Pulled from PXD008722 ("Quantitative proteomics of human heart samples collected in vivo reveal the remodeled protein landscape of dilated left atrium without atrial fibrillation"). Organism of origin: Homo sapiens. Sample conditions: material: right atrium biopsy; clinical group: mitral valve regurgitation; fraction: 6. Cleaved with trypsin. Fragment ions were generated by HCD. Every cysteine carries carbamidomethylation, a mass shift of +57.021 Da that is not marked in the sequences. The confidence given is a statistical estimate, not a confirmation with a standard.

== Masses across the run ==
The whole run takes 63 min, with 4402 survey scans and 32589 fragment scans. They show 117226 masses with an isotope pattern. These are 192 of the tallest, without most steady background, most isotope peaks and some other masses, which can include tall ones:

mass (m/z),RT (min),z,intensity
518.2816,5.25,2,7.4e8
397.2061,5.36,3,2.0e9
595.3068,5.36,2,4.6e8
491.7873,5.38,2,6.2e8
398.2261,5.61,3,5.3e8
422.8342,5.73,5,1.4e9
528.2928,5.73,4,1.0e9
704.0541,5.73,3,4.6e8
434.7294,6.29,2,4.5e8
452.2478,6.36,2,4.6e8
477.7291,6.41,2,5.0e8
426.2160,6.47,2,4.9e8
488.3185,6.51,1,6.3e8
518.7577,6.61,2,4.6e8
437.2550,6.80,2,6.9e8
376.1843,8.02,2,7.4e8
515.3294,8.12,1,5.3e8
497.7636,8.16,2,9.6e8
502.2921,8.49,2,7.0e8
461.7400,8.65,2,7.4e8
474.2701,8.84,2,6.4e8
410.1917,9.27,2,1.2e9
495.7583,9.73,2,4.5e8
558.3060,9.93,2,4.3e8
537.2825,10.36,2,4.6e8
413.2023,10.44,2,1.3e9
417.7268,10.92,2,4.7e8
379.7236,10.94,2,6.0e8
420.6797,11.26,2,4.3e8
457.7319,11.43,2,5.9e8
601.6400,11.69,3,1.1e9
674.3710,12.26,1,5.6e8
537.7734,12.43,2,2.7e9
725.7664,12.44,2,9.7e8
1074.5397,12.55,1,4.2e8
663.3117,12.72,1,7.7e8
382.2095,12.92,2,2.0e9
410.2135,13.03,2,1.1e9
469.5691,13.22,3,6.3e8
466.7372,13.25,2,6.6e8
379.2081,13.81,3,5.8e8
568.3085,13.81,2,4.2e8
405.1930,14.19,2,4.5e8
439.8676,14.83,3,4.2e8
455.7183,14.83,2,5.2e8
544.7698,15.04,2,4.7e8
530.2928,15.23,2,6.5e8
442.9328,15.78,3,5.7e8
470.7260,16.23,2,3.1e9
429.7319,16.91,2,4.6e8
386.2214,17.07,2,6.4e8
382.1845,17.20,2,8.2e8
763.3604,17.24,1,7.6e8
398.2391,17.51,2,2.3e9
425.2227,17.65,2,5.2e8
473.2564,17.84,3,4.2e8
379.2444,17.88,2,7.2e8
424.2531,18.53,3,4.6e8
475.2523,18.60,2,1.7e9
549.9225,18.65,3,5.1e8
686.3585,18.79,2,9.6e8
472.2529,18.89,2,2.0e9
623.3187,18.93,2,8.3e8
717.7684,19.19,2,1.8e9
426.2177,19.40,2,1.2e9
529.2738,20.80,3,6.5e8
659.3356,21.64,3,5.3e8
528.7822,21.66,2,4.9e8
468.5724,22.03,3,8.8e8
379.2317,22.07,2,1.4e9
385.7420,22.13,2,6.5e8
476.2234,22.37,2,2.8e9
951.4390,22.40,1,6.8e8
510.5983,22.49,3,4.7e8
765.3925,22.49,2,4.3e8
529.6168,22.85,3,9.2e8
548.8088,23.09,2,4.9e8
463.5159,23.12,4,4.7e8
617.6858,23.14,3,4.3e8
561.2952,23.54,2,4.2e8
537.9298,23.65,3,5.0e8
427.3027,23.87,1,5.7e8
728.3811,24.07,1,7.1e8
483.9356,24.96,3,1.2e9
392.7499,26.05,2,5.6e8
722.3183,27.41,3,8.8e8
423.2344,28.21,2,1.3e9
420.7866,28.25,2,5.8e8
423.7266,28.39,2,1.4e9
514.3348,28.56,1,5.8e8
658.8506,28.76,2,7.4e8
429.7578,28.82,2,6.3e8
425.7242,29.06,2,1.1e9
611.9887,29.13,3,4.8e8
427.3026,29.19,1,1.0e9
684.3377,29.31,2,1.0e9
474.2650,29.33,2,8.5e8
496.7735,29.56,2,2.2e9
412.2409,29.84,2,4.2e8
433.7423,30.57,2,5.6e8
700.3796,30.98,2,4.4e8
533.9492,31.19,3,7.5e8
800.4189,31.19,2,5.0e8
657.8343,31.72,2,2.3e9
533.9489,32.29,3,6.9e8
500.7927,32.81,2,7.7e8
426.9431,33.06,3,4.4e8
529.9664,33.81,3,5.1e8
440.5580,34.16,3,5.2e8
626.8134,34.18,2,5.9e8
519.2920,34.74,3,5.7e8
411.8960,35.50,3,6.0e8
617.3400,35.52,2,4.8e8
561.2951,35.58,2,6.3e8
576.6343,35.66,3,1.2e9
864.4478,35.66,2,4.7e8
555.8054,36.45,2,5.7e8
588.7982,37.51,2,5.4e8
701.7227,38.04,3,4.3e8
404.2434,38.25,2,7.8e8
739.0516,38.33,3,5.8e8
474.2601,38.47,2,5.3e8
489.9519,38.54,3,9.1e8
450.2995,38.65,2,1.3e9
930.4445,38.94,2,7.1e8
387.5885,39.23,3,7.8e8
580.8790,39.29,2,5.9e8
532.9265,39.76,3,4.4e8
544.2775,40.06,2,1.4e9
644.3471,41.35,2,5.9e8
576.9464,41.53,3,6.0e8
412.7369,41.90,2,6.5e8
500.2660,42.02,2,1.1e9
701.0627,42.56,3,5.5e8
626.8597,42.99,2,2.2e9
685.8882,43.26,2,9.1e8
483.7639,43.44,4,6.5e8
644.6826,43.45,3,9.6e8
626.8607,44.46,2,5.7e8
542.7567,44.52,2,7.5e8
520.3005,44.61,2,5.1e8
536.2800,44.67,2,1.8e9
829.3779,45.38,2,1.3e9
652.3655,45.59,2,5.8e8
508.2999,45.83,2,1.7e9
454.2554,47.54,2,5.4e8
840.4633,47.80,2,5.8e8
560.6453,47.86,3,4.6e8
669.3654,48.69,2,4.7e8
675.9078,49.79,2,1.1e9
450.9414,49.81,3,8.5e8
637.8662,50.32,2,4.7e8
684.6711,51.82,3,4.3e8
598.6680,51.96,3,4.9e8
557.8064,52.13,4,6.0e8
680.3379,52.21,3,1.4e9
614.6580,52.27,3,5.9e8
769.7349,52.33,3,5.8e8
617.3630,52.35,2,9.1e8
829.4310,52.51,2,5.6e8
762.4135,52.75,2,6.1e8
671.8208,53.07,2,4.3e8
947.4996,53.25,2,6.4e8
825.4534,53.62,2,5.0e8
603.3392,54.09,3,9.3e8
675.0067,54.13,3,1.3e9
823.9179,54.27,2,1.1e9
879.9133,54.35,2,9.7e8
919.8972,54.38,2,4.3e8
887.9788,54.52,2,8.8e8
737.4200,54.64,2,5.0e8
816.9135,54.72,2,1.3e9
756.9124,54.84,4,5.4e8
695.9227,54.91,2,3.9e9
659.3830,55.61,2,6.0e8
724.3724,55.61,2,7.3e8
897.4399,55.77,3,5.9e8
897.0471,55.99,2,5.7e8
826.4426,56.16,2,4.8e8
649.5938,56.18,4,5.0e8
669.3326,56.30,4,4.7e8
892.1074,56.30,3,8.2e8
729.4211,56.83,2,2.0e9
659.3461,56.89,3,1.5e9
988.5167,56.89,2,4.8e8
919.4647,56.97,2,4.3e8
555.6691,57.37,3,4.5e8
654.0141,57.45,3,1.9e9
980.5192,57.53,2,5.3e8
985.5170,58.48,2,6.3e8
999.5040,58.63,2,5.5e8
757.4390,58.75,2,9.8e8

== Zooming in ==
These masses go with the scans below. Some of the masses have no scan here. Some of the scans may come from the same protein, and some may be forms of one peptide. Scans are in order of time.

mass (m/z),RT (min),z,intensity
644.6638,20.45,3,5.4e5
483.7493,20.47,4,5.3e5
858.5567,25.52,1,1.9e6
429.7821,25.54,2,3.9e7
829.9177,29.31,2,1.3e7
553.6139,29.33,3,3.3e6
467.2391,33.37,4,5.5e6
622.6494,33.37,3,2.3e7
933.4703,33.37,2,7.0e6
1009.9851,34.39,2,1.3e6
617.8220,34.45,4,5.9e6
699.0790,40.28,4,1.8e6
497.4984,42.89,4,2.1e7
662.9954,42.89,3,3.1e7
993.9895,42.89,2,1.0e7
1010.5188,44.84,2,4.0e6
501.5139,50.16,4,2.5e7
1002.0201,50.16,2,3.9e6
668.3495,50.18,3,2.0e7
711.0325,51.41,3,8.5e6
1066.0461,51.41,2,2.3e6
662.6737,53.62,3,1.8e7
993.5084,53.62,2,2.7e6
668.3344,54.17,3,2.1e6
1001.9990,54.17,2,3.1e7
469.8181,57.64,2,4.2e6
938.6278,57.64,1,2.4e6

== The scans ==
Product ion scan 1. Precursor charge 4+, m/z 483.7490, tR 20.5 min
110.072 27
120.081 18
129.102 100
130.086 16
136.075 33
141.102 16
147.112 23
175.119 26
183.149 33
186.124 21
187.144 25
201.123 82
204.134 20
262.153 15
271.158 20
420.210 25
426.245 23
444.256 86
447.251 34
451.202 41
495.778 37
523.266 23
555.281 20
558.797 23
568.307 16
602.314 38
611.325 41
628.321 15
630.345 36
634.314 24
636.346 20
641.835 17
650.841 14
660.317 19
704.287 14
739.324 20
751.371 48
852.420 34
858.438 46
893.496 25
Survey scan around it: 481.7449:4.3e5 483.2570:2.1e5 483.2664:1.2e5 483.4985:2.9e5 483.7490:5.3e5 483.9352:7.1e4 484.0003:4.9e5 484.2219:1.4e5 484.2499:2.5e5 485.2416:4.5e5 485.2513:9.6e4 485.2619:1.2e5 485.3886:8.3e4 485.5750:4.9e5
Match: SRLSPAGEM(+15.99)KPMPLSEGK at M+1, probability 0.85
Peak identities:
* 147.112 = y1
* 204.134 = y2
* 420.210 = y4
* 630.345 = y6
* 858.438 = y8
* 660.317 = y12^2
* 444.256 = b4
* 271.158 = b5^2
* 129.102 = y1-H2O
* 130.086 = y1-NH3
* 186.124 = y2-H2O
* 628.321 = y12-CH4SO^2
* 426.245 = b4-H2O
* 262.153 = b5-H2O^2

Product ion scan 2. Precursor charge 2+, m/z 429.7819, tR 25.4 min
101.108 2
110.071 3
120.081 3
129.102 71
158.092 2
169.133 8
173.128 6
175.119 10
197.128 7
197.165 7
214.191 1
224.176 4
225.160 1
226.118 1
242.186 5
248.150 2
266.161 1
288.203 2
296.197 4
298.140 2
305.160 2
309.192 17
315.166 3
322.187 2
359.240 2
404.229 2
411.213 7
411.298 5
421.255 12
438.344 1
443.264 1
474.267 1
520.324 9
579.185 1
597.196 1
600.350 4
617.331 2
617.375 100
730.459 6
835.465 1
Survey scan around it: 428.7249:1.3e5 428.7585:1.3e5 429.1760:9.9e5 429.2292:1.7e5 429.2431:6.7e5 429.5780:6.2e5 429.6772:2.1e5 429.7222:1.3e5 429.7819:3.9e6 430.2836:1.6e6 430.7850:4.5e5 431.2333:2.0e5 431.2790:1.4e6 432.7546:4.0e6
Match: KIPVVFR, probability 0.99
Peak identities:
* 175.119 = y1
* 322.187 = y2
* 421.255 = y3
* 520.324 = y4
* 617.375 = y5
* 309.192 = y5^2
* 730.459 = y6
* 242.186 = b2
* 158.092 = y1-NH3
* 305.160 = y2-NH3
* 404.229 = y3-NH3
* 600.350 = y5-NH3
* 224.176 = b2-H2O
* 225.160 = b2-NH3
* 101.108 = a1
* 214.191 = a2
* 169.133 = internal PV-CO
* 197.128 = internal PV
* 296.197 = internal PVV
* 443.264 = internal PVVF
* 120.081 = Imm-F

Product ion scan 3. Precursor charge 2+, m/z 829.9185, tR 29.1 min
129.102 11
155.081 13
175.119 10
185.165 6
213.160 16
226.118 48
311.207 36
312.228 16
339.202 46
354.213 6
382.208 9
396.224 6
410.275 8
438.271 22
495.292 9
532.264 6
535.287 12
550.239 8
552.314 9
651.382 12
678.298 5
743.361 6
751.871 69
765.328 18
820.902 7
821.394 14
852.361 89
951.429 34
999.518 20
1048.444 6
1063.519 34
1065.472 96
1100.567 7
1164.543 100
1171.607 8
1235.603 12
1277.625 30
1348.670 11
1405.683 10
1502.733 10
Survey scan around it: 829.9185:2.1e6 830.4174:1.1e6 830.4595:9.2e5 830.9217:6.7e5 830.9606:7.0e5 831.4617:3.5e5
Match: GVPGAIVNVSSQCSQR, probability 0.99
Peak identities:
* 175.119 = y1
* 550.239 = y4
* 678.298 = y5
* 765.328 = y6
* 852.361 = y7
* 951.429 = y8
* 1065.472 = y9
* 1164.543 = y10
* 1277.625 = y11
* 1348.670 = y12
* 1405.683 = y13
* 1502.733 = y14
* 751.871 = y14^2
* 382.208 = b5
* 495.292 = b6
* 1048.444 = y9-NH3
* 743.361 = y14-NH3^2
* 129.102 = a2
* 354.213 = a5
* 155.081 = internal PG
* 185.165 = internal IV-CO
* 213.160 = internal IV
* 226.118 = internal PGA
* 339.202 = internal PGAI
* 438.271 = internal PGAIV
* 552.314 = internal PGAIVN

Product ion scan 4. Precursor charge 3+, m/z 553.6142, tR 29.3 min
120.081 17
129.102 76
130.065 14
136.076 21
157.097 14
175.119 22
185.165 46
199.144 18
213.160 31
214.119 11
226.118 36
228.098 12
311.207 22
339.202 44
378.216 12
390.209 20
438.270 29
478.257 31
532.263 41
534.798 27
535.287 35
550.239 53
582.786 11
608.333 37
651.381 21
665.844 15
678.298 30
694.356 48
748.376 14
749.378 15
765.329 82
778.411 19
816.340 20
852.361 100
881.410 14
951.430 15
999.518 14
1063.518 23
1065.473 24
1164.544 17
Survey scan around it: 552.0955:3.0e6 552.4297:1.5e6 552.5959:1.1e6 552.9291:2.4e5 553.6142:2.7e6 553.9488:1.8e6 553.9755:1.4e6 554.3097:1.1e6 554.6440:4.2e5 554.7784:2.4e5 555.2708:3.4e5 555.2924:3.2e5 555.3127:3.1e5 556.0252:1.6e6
The same neutral mass as scan 3, at another charge and at about the same time. Shared peaks include that scan's y1, y4, y5, y6, y7, y8, y9 and y10.
Match: GVPGAIVNVSSQCSQR, probability 0.98
Peak identities:
* 175.119 = y1
* 390.209 = y3
* 550.239 = y4
* 678.298 = y5
* 765.329 = y6
* 852.361 = y7
* 951.430 = y8
* 1065.473 = y9
* 1164.544 = y10
* 157.097 = b2
* 129.102 = a2
* 185.165 = internal IV-CO
* 213.160 = internal IV
* 214.119 = internal VN
* 226.118 = internal PGA
* 339.202 = internal PGAI
* 438.270 = internal PGAIV

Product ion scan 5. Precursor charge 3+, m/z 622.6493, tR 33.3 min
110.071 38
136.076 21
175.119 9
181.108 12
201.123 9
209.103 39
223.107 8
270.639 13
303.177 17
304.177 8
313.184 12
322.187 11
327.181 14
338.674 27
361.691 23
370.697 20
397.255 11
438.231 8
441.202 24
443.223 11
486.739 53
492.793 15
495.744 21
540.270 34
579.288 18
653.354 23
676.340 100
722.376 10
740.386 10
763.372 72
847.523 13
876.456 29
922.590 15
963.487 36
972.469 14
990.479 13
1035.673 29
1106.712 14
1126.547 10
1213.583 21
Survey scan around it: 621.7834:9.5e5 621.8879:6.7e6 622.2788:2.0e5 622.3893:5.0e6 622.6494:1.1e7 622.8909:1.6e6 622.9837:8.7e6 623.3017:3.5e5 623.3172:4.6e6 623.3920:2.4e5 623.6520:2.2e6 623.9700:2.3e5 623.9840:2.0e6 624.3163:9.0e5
Match: M(+15.99)RHVISYSLSPFEQR, probability 0.99
Peak identities:
* 175.119 = y1
* 303.177 = y2
* 579.288 = y4
* 676.340 = y5
* 338.674 = y5^2
* 763.372 = y6
* 876.456 = y7
* 963.487 = y8
* 1126.547 = y9
* 1213.583 = y10
* 441.202 = b3
* 540.270 = b4
* 270.639 = b4^2
* 653.354 = b5
* 327.181 = b5^2
* 740.386 = b6
* 370.697 = b6^2
* 990.479 = b8
* 495.744 = b8^2
* 722.376 = b6-H2O
* 361.691 = b6-H2O^2
* 443.223 = b7-H2O^2
* 972.469 = b8-H2O
* 486.739 = b8-H2O^2
* 201.123 = internal IS
* 110.071 = Imm-H
* 136.076 = Imm-Y

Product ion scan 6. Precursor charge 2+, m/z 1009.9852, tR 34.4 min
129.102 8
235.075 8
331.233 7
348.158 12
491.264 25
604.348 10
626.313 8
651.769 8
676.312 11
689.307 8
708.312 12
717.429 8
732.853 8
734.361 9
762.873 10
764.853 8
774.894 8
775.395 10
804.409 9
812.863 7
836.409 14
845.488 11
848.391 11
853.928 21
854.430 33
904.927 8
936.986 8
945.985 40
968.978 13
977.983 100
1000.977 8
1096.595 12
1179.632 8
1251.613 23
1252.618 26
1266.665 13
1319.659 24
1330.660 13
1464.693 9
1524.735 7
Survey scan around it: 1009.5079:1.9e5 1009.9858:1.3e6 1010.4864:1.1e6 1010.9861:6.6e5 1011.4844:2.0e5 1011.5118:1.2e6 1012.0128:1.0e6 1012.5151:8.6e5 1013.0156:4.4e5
Match: M(+15.99)SIFGHSM(+15.99)GGHGALICALK, probability 0.99
Peak identities:
* 331.233 = y3
* 491.264 = y4
* 604.348 = y5
* 717.429 = y6
* 845.488 = y8
* 1096.595 = y11
* 1330.660 = y13
* 734.361 = y14^2
* 1524.735 = y15
* 762.873 = y15^2
* 836.409 = y16^2
* 235.075 = b2
* 348.158 = b3
* 689.307 = b6
* 651.769 = b13^2
* 708.312 = b14^2
* 764.853 = b15^2
* 129.102 = y1-H2O
* 1179.632 = y12-CH4SO
* 1266.665 = y13-CH4SO
* 804.409 = y16-CH4SO^2
* 1464.693 = b15-CH4SO
* 977.983 = precursor-CH4SO^2
* 1000.977 = precursor-H2O^2

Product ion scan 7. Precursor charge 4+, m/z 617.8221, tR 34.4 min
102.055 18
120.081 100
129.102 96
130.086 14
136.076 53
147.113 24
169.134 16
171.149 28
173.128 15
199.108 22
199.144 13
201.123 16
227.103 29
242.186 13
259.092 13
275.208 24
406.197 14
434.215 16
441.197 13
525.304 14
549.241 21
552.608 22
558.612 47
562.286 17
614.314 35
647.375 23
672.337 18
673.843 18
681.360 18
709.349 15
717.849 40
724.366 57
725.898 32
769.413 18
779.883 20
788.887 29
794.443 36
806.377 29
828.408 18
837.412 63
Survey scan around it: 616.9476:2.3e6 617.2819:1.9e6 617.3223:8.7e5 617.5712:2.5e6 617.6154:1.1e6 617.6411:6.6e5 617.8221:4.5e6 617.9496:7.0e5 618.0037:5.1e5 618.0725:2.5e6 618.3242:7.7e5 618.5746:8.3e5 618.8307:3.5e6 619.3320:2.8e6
Match: EESLVEELSPASEKKPVPPSEGK at M+2, probability 0.60
Peak identities:
* 147.113 = y1
* 614.314 = y6
* 725.898 = y14^2
* 769.413 = y15^2
* 259.092 = b2
* 129.102 = y1-H2O
* 130.086 = y1-NH3
* 525.304 = y10-NH3^2
* 441.197 = b4-H2O
* 102.055 = a1

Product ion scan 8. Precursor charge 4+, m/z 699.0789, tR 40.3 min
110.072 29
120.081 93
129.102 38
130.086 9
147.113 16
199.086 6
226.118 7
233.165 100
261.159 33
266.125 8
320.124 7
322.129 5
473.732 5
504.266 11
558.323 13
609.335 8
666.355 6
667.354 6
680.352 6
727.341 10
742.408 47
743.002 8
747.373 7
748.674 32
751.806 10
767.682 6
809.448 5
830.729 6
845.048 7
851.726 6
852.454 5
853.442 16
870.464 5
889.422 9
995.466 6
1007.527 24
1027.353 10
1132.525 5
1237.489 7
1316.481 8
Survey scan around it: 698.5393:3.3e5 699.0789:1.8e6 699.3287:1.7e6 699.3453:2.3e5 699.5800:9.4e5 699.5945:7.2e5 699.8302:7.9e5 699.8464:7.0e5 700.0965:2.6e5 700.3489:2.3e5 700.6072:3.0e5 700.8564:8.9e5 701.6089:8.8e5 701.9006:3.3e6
Match: FIVDGW(+15.99)HEM(+15.99)DAENPLHQPSPSLNK, probability 0.30
Peak identities:
* 147.113 = y1
* 558.323 = y5
* 742.408 = y7
* 870.464 = y8
* 1007.527 = y9
* 504.266 = y9^2
* 609.335 = y11^2
* 666.355 = y12^2
* 261.159 = b2
* 845.048 = b22^3
* 129.102 = y1-H2O
* 130.086 = y1-NH3
* 852.454 = y8-H2O
* 853.442 = y8-NH3
* 233.165 = a2
* 226.118 = internal QP
* 266.125 = internal HQ
* 110.072 = Imm-H
* 120.081 = Imm-F

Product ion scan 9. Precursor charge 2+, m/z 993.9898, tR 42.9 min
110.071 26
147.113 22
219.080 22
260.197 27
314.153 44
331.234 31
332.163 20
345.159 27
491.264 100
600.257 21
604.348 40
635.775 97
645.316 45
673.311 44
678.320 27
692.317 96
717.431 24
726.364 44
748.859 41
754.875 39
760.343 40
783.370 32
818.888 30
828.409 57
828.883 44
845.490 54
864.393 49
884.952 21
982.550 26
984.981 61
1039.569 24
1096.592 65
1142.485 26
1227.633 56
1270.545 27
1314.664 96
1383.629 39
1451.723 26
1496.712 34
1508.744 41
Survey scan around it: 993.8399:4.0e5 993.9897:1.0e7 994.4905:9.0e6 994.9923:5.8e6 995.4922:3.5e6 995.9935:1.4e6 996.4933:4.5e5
Relative to scan 6, the neutral mass is about 31.99 Da lighter. Shared peaks include scan 6's y3, y4, y5, y6, y8 and y11. Shifted by that mass, divided by the ion's charge: scan 6's b13^2 to 635.775, b14^2 to 692.317, b15^2 to 748.859.
Match: MSIFGHSMGGHGALICALK, probability 0.99
Peak identities:
* 147.113 = y1
* 260.197 = y2
* 331.234 = y3
* 491.264 = y4
* 604.348 = y5
* 717.431 = y6
* 845.490 = y8
* 982.550 = y9
* 1039.569 = y10
* 1096.592 = y11
* 1227.633 = y12
* 1314.664 = y13
* 1451.723 = y14
* 726.364 = y14^2
* 1508.744 = y15
* 754.875 = y15^2
* 828.409 = y16^2
* 884.952 = y17^2
* 219.080 = b2
* 332.163 = b3
* 673.311 = b6
* 760.343 = b7
* 1142.485 = b11
* 600.257 = b12^2
* 1270.545 = b13
* 635.775 = b13^2
* 1383.629 = b14
* 692.317 = b14^2
* 1496.712 = b15
* 748.859 = b15^2
* 864.393 = b17^2
* 314.153 = b3-H2O
* 645.316 = a6
* 984.981 = precursor-H2O^2
* 345.159 = internal ICA
* 110.071 = Imm-H

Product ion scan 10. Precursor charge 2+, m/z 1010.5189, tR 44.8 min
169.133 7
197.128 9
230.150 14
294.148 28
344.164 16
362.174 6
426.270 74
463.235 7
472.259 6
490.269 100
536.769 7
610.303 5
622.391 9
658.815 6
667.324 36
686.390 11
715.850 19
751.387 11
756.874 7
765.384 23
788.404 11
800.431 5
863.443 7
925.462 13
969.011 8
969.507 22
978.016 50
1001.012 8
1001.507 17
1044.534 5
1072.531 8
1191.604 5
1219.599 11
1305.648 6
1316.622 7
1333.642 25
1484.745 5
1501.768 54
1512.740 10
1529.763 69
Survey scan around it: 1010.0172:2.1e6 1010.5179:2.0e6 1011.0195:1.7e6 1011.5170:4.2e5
Match: QDRFAGLHFFNPVPVM(+15.99)K at M+1, probability 0.99
Peak identities:
* 294.148 = y2
* 490.269 = y4
* 686.390 = y6
* 800.431 = y7
* 788.404 = b7
* 925.462 = b8
* 463.235 = b8^2
* 1072.531 = b9
* 536.769 = b9^2
* 1219.599 = b10
* 610.303 = b10^2
* 1333.642 = b11
* 667.324 = b11^2
* 715.850 = b12^2
* 1529.763 = b13
* 765.384 = b13^2
* 863.443 = b15^2
* 230.150 = y2-CH4SO
* 426.270 = y4-CH4SO
* 472.259 = y4-H2O
* 622.391 = y6-CH4SO
* 1316.622 = b11-NH3
* 658.815 = b11-NH3^2
* 1512.740 = b13-NH3
* 756.874 = b13-NH3^2
* 1044.534 = a9
* 1191.604 = a10
* 1305.648 = a11
* 1501.768 = a13
* 978.016 = precursor-CH4SO^2
* 1001.012 = precursor-H2O^2
* 1001.507 = precursor-NH3^2
* 169.133 = internal PV-CO
* 197.128 = internal PV
* 344.164 = internal PVM(+15.99)

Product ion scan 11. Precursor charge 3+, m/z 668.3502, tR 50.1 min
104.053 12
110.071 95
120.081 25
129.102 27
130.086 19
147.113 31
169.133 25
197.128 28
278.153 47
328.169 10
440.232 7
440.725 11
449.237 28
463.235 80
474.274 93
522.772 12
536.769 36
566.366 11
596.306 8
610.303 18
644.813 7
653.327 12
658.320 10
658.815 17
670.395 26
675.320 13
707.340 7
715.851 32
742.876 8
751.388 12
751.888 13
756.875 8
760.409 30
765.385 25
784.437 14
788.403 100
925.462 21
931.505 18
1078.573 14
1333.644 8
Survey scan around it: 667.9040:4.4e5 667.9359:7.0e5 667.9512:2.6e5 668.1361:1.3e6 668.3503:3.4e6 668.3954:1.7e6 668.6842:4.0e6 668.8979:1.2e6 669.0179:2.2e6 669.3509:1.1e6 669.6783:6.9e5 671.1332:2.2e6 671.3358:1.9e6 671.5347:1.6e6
Match: QDRFAGLHFFNPVPVMK, probability 0.99
Peak identities:
* 147.113 = y1
* 278.153 = y2
* 474.274 = y4
* 670.395 = y6
* 784.437 = y7
* 931.505 = y8
* 1078.573 = y9
* 675.320 = b6
* 788.403 = b7
* 925.462 = b8
* 463.235 = b8^2
* 536.769 = b9^2
* 610.303 = b10^2
* 1333.644 = b11
* 715.851 = b12^2
* 765.385 = b13^2
* 129.102 = y1-H2O
* 130.086 = y1-NH3
* 658.320 = b11-H2O^2
* 658.815 = b11-NH3^2
* 707.340 = b12-NH3^2
* 756.875 = b13-NH3^2
* 760.409 = a7
* 169.133 = internal PV-CO
* 197.128 = internal PV
* 328.169 = internal PVM
* 104.053 = Imm-M
* 110.071 = Imm-H
* 120.081 = Imm-F

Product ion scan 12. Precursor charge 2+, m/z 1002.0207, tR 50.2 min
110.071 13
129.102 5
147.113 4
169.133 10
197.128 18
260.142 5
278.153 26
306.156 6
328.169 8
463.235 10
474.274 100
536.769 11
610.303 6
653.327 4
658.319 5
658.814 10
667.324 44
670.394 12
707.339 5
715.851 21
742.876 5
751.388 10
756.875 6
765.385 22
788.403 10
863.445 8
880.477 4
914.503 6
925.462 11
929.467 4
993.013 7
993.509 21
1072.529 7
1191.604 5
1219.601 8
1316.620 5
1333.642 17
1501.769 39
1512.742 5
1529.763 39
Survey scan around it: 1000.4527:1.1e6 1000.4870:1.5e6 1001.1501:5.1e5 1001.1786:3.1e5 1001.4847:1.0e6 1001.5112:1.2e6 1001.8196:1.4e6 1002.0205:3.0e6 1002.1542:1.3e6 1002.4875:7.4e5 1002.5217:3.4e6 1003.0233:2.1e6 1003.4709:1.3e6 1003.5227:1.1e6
The same neutral mass as scan 11, at another charge and at about the same time. The peaks in common include scan 11's b10^2, b11, b12^2, b13^2, y1, y2, y4 and y6.
Match: QDRFAGLHFFNPVPVMK, probability 0.99
Peak identities:
* 147.113 = y1
* 278.153 = y2
* 474.274 = y4
* 670.394 = y6
* 880.477 = y15^2
* 788.403 = b7
* 925.462 = b8
* 463.235 = b8^2
* 1072.529 = b9
* 536.769 = b9^2
* 1219.601 = b10
* 610.303 = b10^2
* 1333.642 = b11
* 667.324 = b11^2
* 715.851 = b12^2
* 1529.763 = b13
* 765.385 = b13^2
* 863.445 = b15^2
* 129.102 = y1-H2O
* 260.142 = y2-H2O
* 929.467 = y16-NH3^2
* 1316.620 = b11-NH3
* 658.319 = b11-H2O^2
* 658.814 = b11-NH3^2
* 707.339 = b12-NH3^2
* 1512.742 = b13-NH3
* 756.875 = b13-NH3^2
* 1191.604 = a10
* 1501.769 = a13
* 993.013 = precursor-H2O^2
* 993.509 = precursor-NH3^2
* 169.133 = internal PV-CO
* 197.128 = internal PV
* 328.169 = internal PVM
* 110.071 = Imm-H

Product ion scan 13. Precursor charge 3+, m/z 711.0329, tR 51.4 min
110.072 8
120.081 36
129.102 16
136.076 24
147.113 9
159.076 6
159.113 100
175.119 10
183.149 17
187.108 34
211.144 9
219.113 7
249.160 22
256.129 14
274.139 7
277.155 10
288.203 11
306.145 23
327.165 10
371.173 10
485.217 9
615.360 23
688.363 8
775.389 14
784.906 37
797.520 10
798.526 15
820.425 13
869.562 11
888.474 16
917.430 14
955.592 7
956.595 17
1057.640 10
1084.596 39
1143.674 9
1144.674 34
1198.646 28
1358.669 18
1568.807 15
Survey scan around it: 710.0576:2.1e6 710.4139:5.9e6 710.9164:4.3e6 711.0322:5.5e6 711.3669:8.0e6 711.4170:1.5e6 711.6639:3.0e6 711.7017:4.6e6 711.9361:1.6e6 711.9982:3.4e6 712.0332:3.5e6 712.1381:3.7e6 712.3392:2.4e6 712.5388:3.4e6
Match: SVSAFAPICNPVLCPWGKK, probability 0.99
Peak identities:
* 147.113 = y1
* 615.360 = y5
* 775.389 = y6
* 888.474 = y7
* 1084.596 = y9
* 1198.646 = y10
* 1358.669 = y11
* 1568.807 = y13
* 784.906 = y13^2
* 820.425 = y14^2
* 187.108 = b2
* 274.139 = b3
* 129.102 = y1-H2O
* 256.129 = b3-H2O
* 327.165 = b4-H2O
* 159.113 = a2
* 159.076 = internal SA
* 183.149 = internal PI-CO
* 211.144 = internal PI
* 219.113 = internal AF
* 306.145 = internal SAF
* 371.173 = internal PIC
* 485.217 = internal PICN
* 120.081 = Imm-F

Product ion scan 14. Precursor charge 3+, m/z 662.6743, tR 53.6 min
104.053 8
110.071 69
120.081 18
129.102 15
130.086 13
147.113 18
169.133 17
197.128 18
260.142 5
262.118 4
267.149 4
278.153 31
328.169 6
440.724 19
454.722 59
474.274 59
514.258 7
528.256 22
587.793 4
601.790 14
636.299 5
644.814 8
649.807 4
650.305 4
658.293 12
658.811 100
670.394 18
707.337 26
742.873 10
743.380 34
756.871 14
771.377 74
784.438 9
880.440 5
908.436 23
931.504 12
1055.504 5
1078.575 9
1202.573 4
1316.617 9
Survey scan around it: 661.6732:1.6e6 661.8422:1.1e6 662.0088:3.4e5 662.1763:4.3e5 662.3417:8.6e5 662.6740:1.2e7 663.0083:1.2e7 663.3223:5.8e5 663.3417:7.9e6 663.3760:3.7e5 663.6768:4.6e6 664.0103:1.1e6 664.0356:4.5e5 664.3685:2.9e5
Compared with scan 12, this peptide measures about 17.03 Da lighter. Shared peaks include scan 12's y1, y2, y4 and y6. Moved by the same mass, divided by the ion's charge: that scan's b7 to 771.377, b8 to 908.436, b8^2 to 454.722, b9 to 1055.504, b9^2 to 528.256.
Match: (-17.03)-QDRFAGLHFFNPVPVMK, probability 0.99
Peak identities:
* 147.113 = y1
* 278.153 = y2
* 474.274 = y4
* 670.394 = y6
* 784.438 = y7
* 931.504 = y8
* 1078.575 = y9
* 658.293 = b6
* 771.377 = b7
* 908.436 = b8
* 454.722 = b8^2
* 1055.504 = b9
* 528.256 = b9^2
* 1202.573 = b10
* 601.790 = b10^2
* 1316.617 = b11
* 658.811 = b11^2
* 707.337 = b12^2
* 756.871 = b13^2
* 129.102 = y1-H2O
* 130.086 = y1-NH3
* 260.142 = y2-H2O
* 649.807 = b11-H2O^2
* 743.380 = a7
* 880.440 = a8
* 169.133 = internal PV-CO
* 197.128 = internal PV
* 262.118 = internal FN
* 328.169 = internal PVM
* 104.053 = Imm-M
* 110.071 = Imm-H
* 120.081 = Imm-F
* 650.305 = b11-H2O^2 isotope

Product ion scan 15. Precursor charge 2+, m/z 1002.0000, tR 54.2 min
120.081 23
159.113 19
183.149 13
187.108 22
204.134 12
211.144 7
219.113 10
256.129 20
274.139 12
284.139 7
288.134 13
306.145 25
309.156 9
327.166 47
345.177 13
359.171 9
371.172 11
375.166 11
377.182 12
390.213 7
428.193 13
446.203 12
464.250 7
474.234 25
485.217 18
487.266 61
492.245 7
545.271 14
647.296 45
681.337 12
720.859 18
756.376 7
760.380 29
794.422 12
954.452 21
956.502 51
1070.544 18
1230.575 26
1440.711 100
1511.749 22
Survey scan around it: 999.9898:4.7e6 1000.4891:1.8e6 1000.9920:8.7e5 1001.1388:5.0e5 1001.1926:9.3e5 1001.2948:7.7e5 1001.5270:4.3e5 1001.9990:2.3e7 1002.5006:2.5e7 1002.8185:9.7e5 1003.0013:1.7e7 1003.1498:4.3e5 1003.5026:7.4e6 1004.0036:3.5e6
Compared with scan 13, the neutral mass is about 128.09 Da lighter. The peaks in common include that scan's b2 and b3. Shifted by that mass: scan 13's y5 to 487.266 (y4 here), y6 to 647.296 (y5 here), y7 to 760.380 (y6 here), y9 to 956.502 (y8 here), y10 to 1070.544 (y9 here).
Match: SVSAFAPICNPVLCPWGK, probability 0.99
Peak identities:
* 204.134 = y2
* 390.213 = y3
* 487.266 = y4
* 647.296 = y5
* 760.380 = y6
* 956.502 = y8
* 1070.544 = y9
* 1230.575 = y10
* 1440.711 = y12
* 720.859 = y12^2
* 1511.749 = y13
* 756.376 = y13^2
* 187.108 = b2
* 274.139 = b3
* 345.177 = b4
* 492.245 = b5
* 256.129 = b3-H2O
* 327.166 = b4-H2O
* 474.234 = b5-H2O
* 545.271 = b6-H2O
* 159.113 = a2
* 464.250 = a5
* 183.149 = internal PI-CO
* 211.144 = internal PI
* 219.113 = internal AF
* 284.139 = internal PW
* 288.134 = internal SAF-H2O
* 306.145 = internal SAF
* 371.172 = internal PIC
* 377.182 = internal SAFA
* 485.217 = internal PICN
* 681.337 = internal PICNPV
* 120.081 = Imm-F

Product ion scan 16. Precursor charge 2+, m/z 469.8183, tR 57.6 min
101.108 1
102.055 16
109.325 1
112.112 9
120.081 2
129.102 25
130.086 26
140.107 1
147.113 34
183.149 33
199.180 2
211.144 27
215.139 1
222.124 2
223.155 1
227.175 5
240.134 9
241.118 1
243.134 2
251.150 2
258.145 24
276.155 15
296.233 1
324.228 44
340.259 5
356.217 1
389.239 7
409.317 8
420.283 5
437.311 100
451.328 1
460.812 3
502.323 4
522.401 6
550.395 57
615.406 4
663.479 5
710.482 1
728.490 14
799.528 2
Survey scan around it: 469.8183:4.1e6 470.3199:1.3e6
Match: LLPLLIEK, probability 0.99
Peak identities:
* 147.113 = y1
* 276.155 = y2
* 389.239 = y3
* 502.323 = y4
* 615.406 = y5
* 227.175 = b2
* 324.228 = b3
* 437.311 = b4
* 550.395 = b5
* 663.479 = b6
* 129.102 = y1-H2O
* 130.086 = y1-NH3
* 258.145 = y2-H2O
* 199.180 = a2
* 296.233 = a3
* 409.317 = a4
* 522.401 = a5
* 460.812 = precursor-H2O^2
* 183.149 = internal LP-CO
* 211.144 = internal LP
* 215.139 = internal IE-CO
* 243.134 = internal IE
* 340.259 = internal LLI
* 356.217 = internal LIE
* 101.108 = Imm-K
* 102.055 = Imm-E

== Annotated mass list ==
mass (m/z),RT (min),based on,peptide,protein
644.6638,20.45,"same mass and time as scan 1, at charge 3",SRLSPAGEM(+15.99)KPMPLSEGK at M+1,BCL2L13
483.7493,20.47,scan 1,SRLSPAGEM(+15.99)KPMPLSEGK at M+1,BCL2L13
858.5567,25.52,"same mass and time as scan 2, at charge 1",KIPVVFR,ESD
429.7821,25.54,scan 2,KIPVVFR,ESD
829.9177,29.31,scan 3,GVPGAIVNVSSQCSQR,DCXR
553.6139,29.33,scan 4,GVPGAIVNVSSQCSQR,DCXR
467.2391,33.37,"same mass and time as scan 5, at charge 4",M(+15.99)RHVISYSLSPFEQR,UQCRQ
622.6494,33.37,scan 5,M(+15.99)RHVISYSLSPFEQR,UQCRQ
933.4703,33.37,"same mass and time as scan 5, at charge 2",M(+15.99)RHVISYSLSPFEQR,UQCRQ
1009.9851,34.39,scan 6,M(+15.99)SIFGHSM(+15.99)GGHGALICALK,ESD
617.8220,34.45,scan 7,EESLVEELSPASEKKPVPPSEGK at M+2 (uncertain),"BCL2L13, if the peptide is right"
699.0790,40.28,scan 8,FIVDGW(+15.99)HEM(+15.99)DAENPLHQPSPSLNK (only a guess),"HADH, if the peptide is right"
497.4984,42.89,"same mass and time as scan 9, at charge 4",MSIFGHSMGGHGALICALK,ESD
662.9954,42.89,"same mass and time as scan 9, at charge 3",MSIFGHSMGGHGALICALK,ESD
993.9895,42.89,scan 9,MSIFGHSMGGHGALICALK,ESD
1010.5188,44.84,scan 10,QDRFAGLHFFNPVPVM(+15.99)K at M+1,HADH
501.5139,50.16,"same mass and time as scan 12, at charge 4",QDRFAGLHFFNPVPVMK,HADH
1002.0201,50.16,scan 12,QDRFAGLHFFNPVPVMK,HADH
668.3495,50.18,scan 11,QDRFAGLHFFNPVPVMK,HADH
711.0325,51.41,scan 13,SVSAFAPICNPVLCPWGKK,ESD
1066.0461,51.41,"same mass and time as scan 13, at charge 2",SVSAFAPICNPVLCPWGKK,ESD
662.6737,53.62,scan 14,(-17.03)-QDRFAGLHFFNPVPVMK,HADH
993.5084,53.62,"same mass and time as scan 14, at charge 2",(-17.03)-QDRFAGLHFFNPVPVMK,HADH
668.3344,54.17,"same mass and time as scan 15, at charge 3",SVSAFAPICNPVLCPWGK,ESD
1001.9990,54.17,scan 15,SVSAFAPICNPVLCPWGK,ESD
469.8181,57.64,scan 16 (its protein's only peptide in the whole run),LLPLLIEK,MMS19 (rests on one peptide)
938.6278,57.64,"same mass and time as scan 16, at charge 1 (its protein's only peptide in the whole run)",LLPLLIEK,MMS19 (rests on one peptide)

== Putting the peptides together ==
- Scans 2, 6, 9, 13 and 15: 4 peptides of S-formylglutathione hydrolase (ESD, P10768). These scans cover residues 143-161, 168-186 and 247-253 of its 282 residues.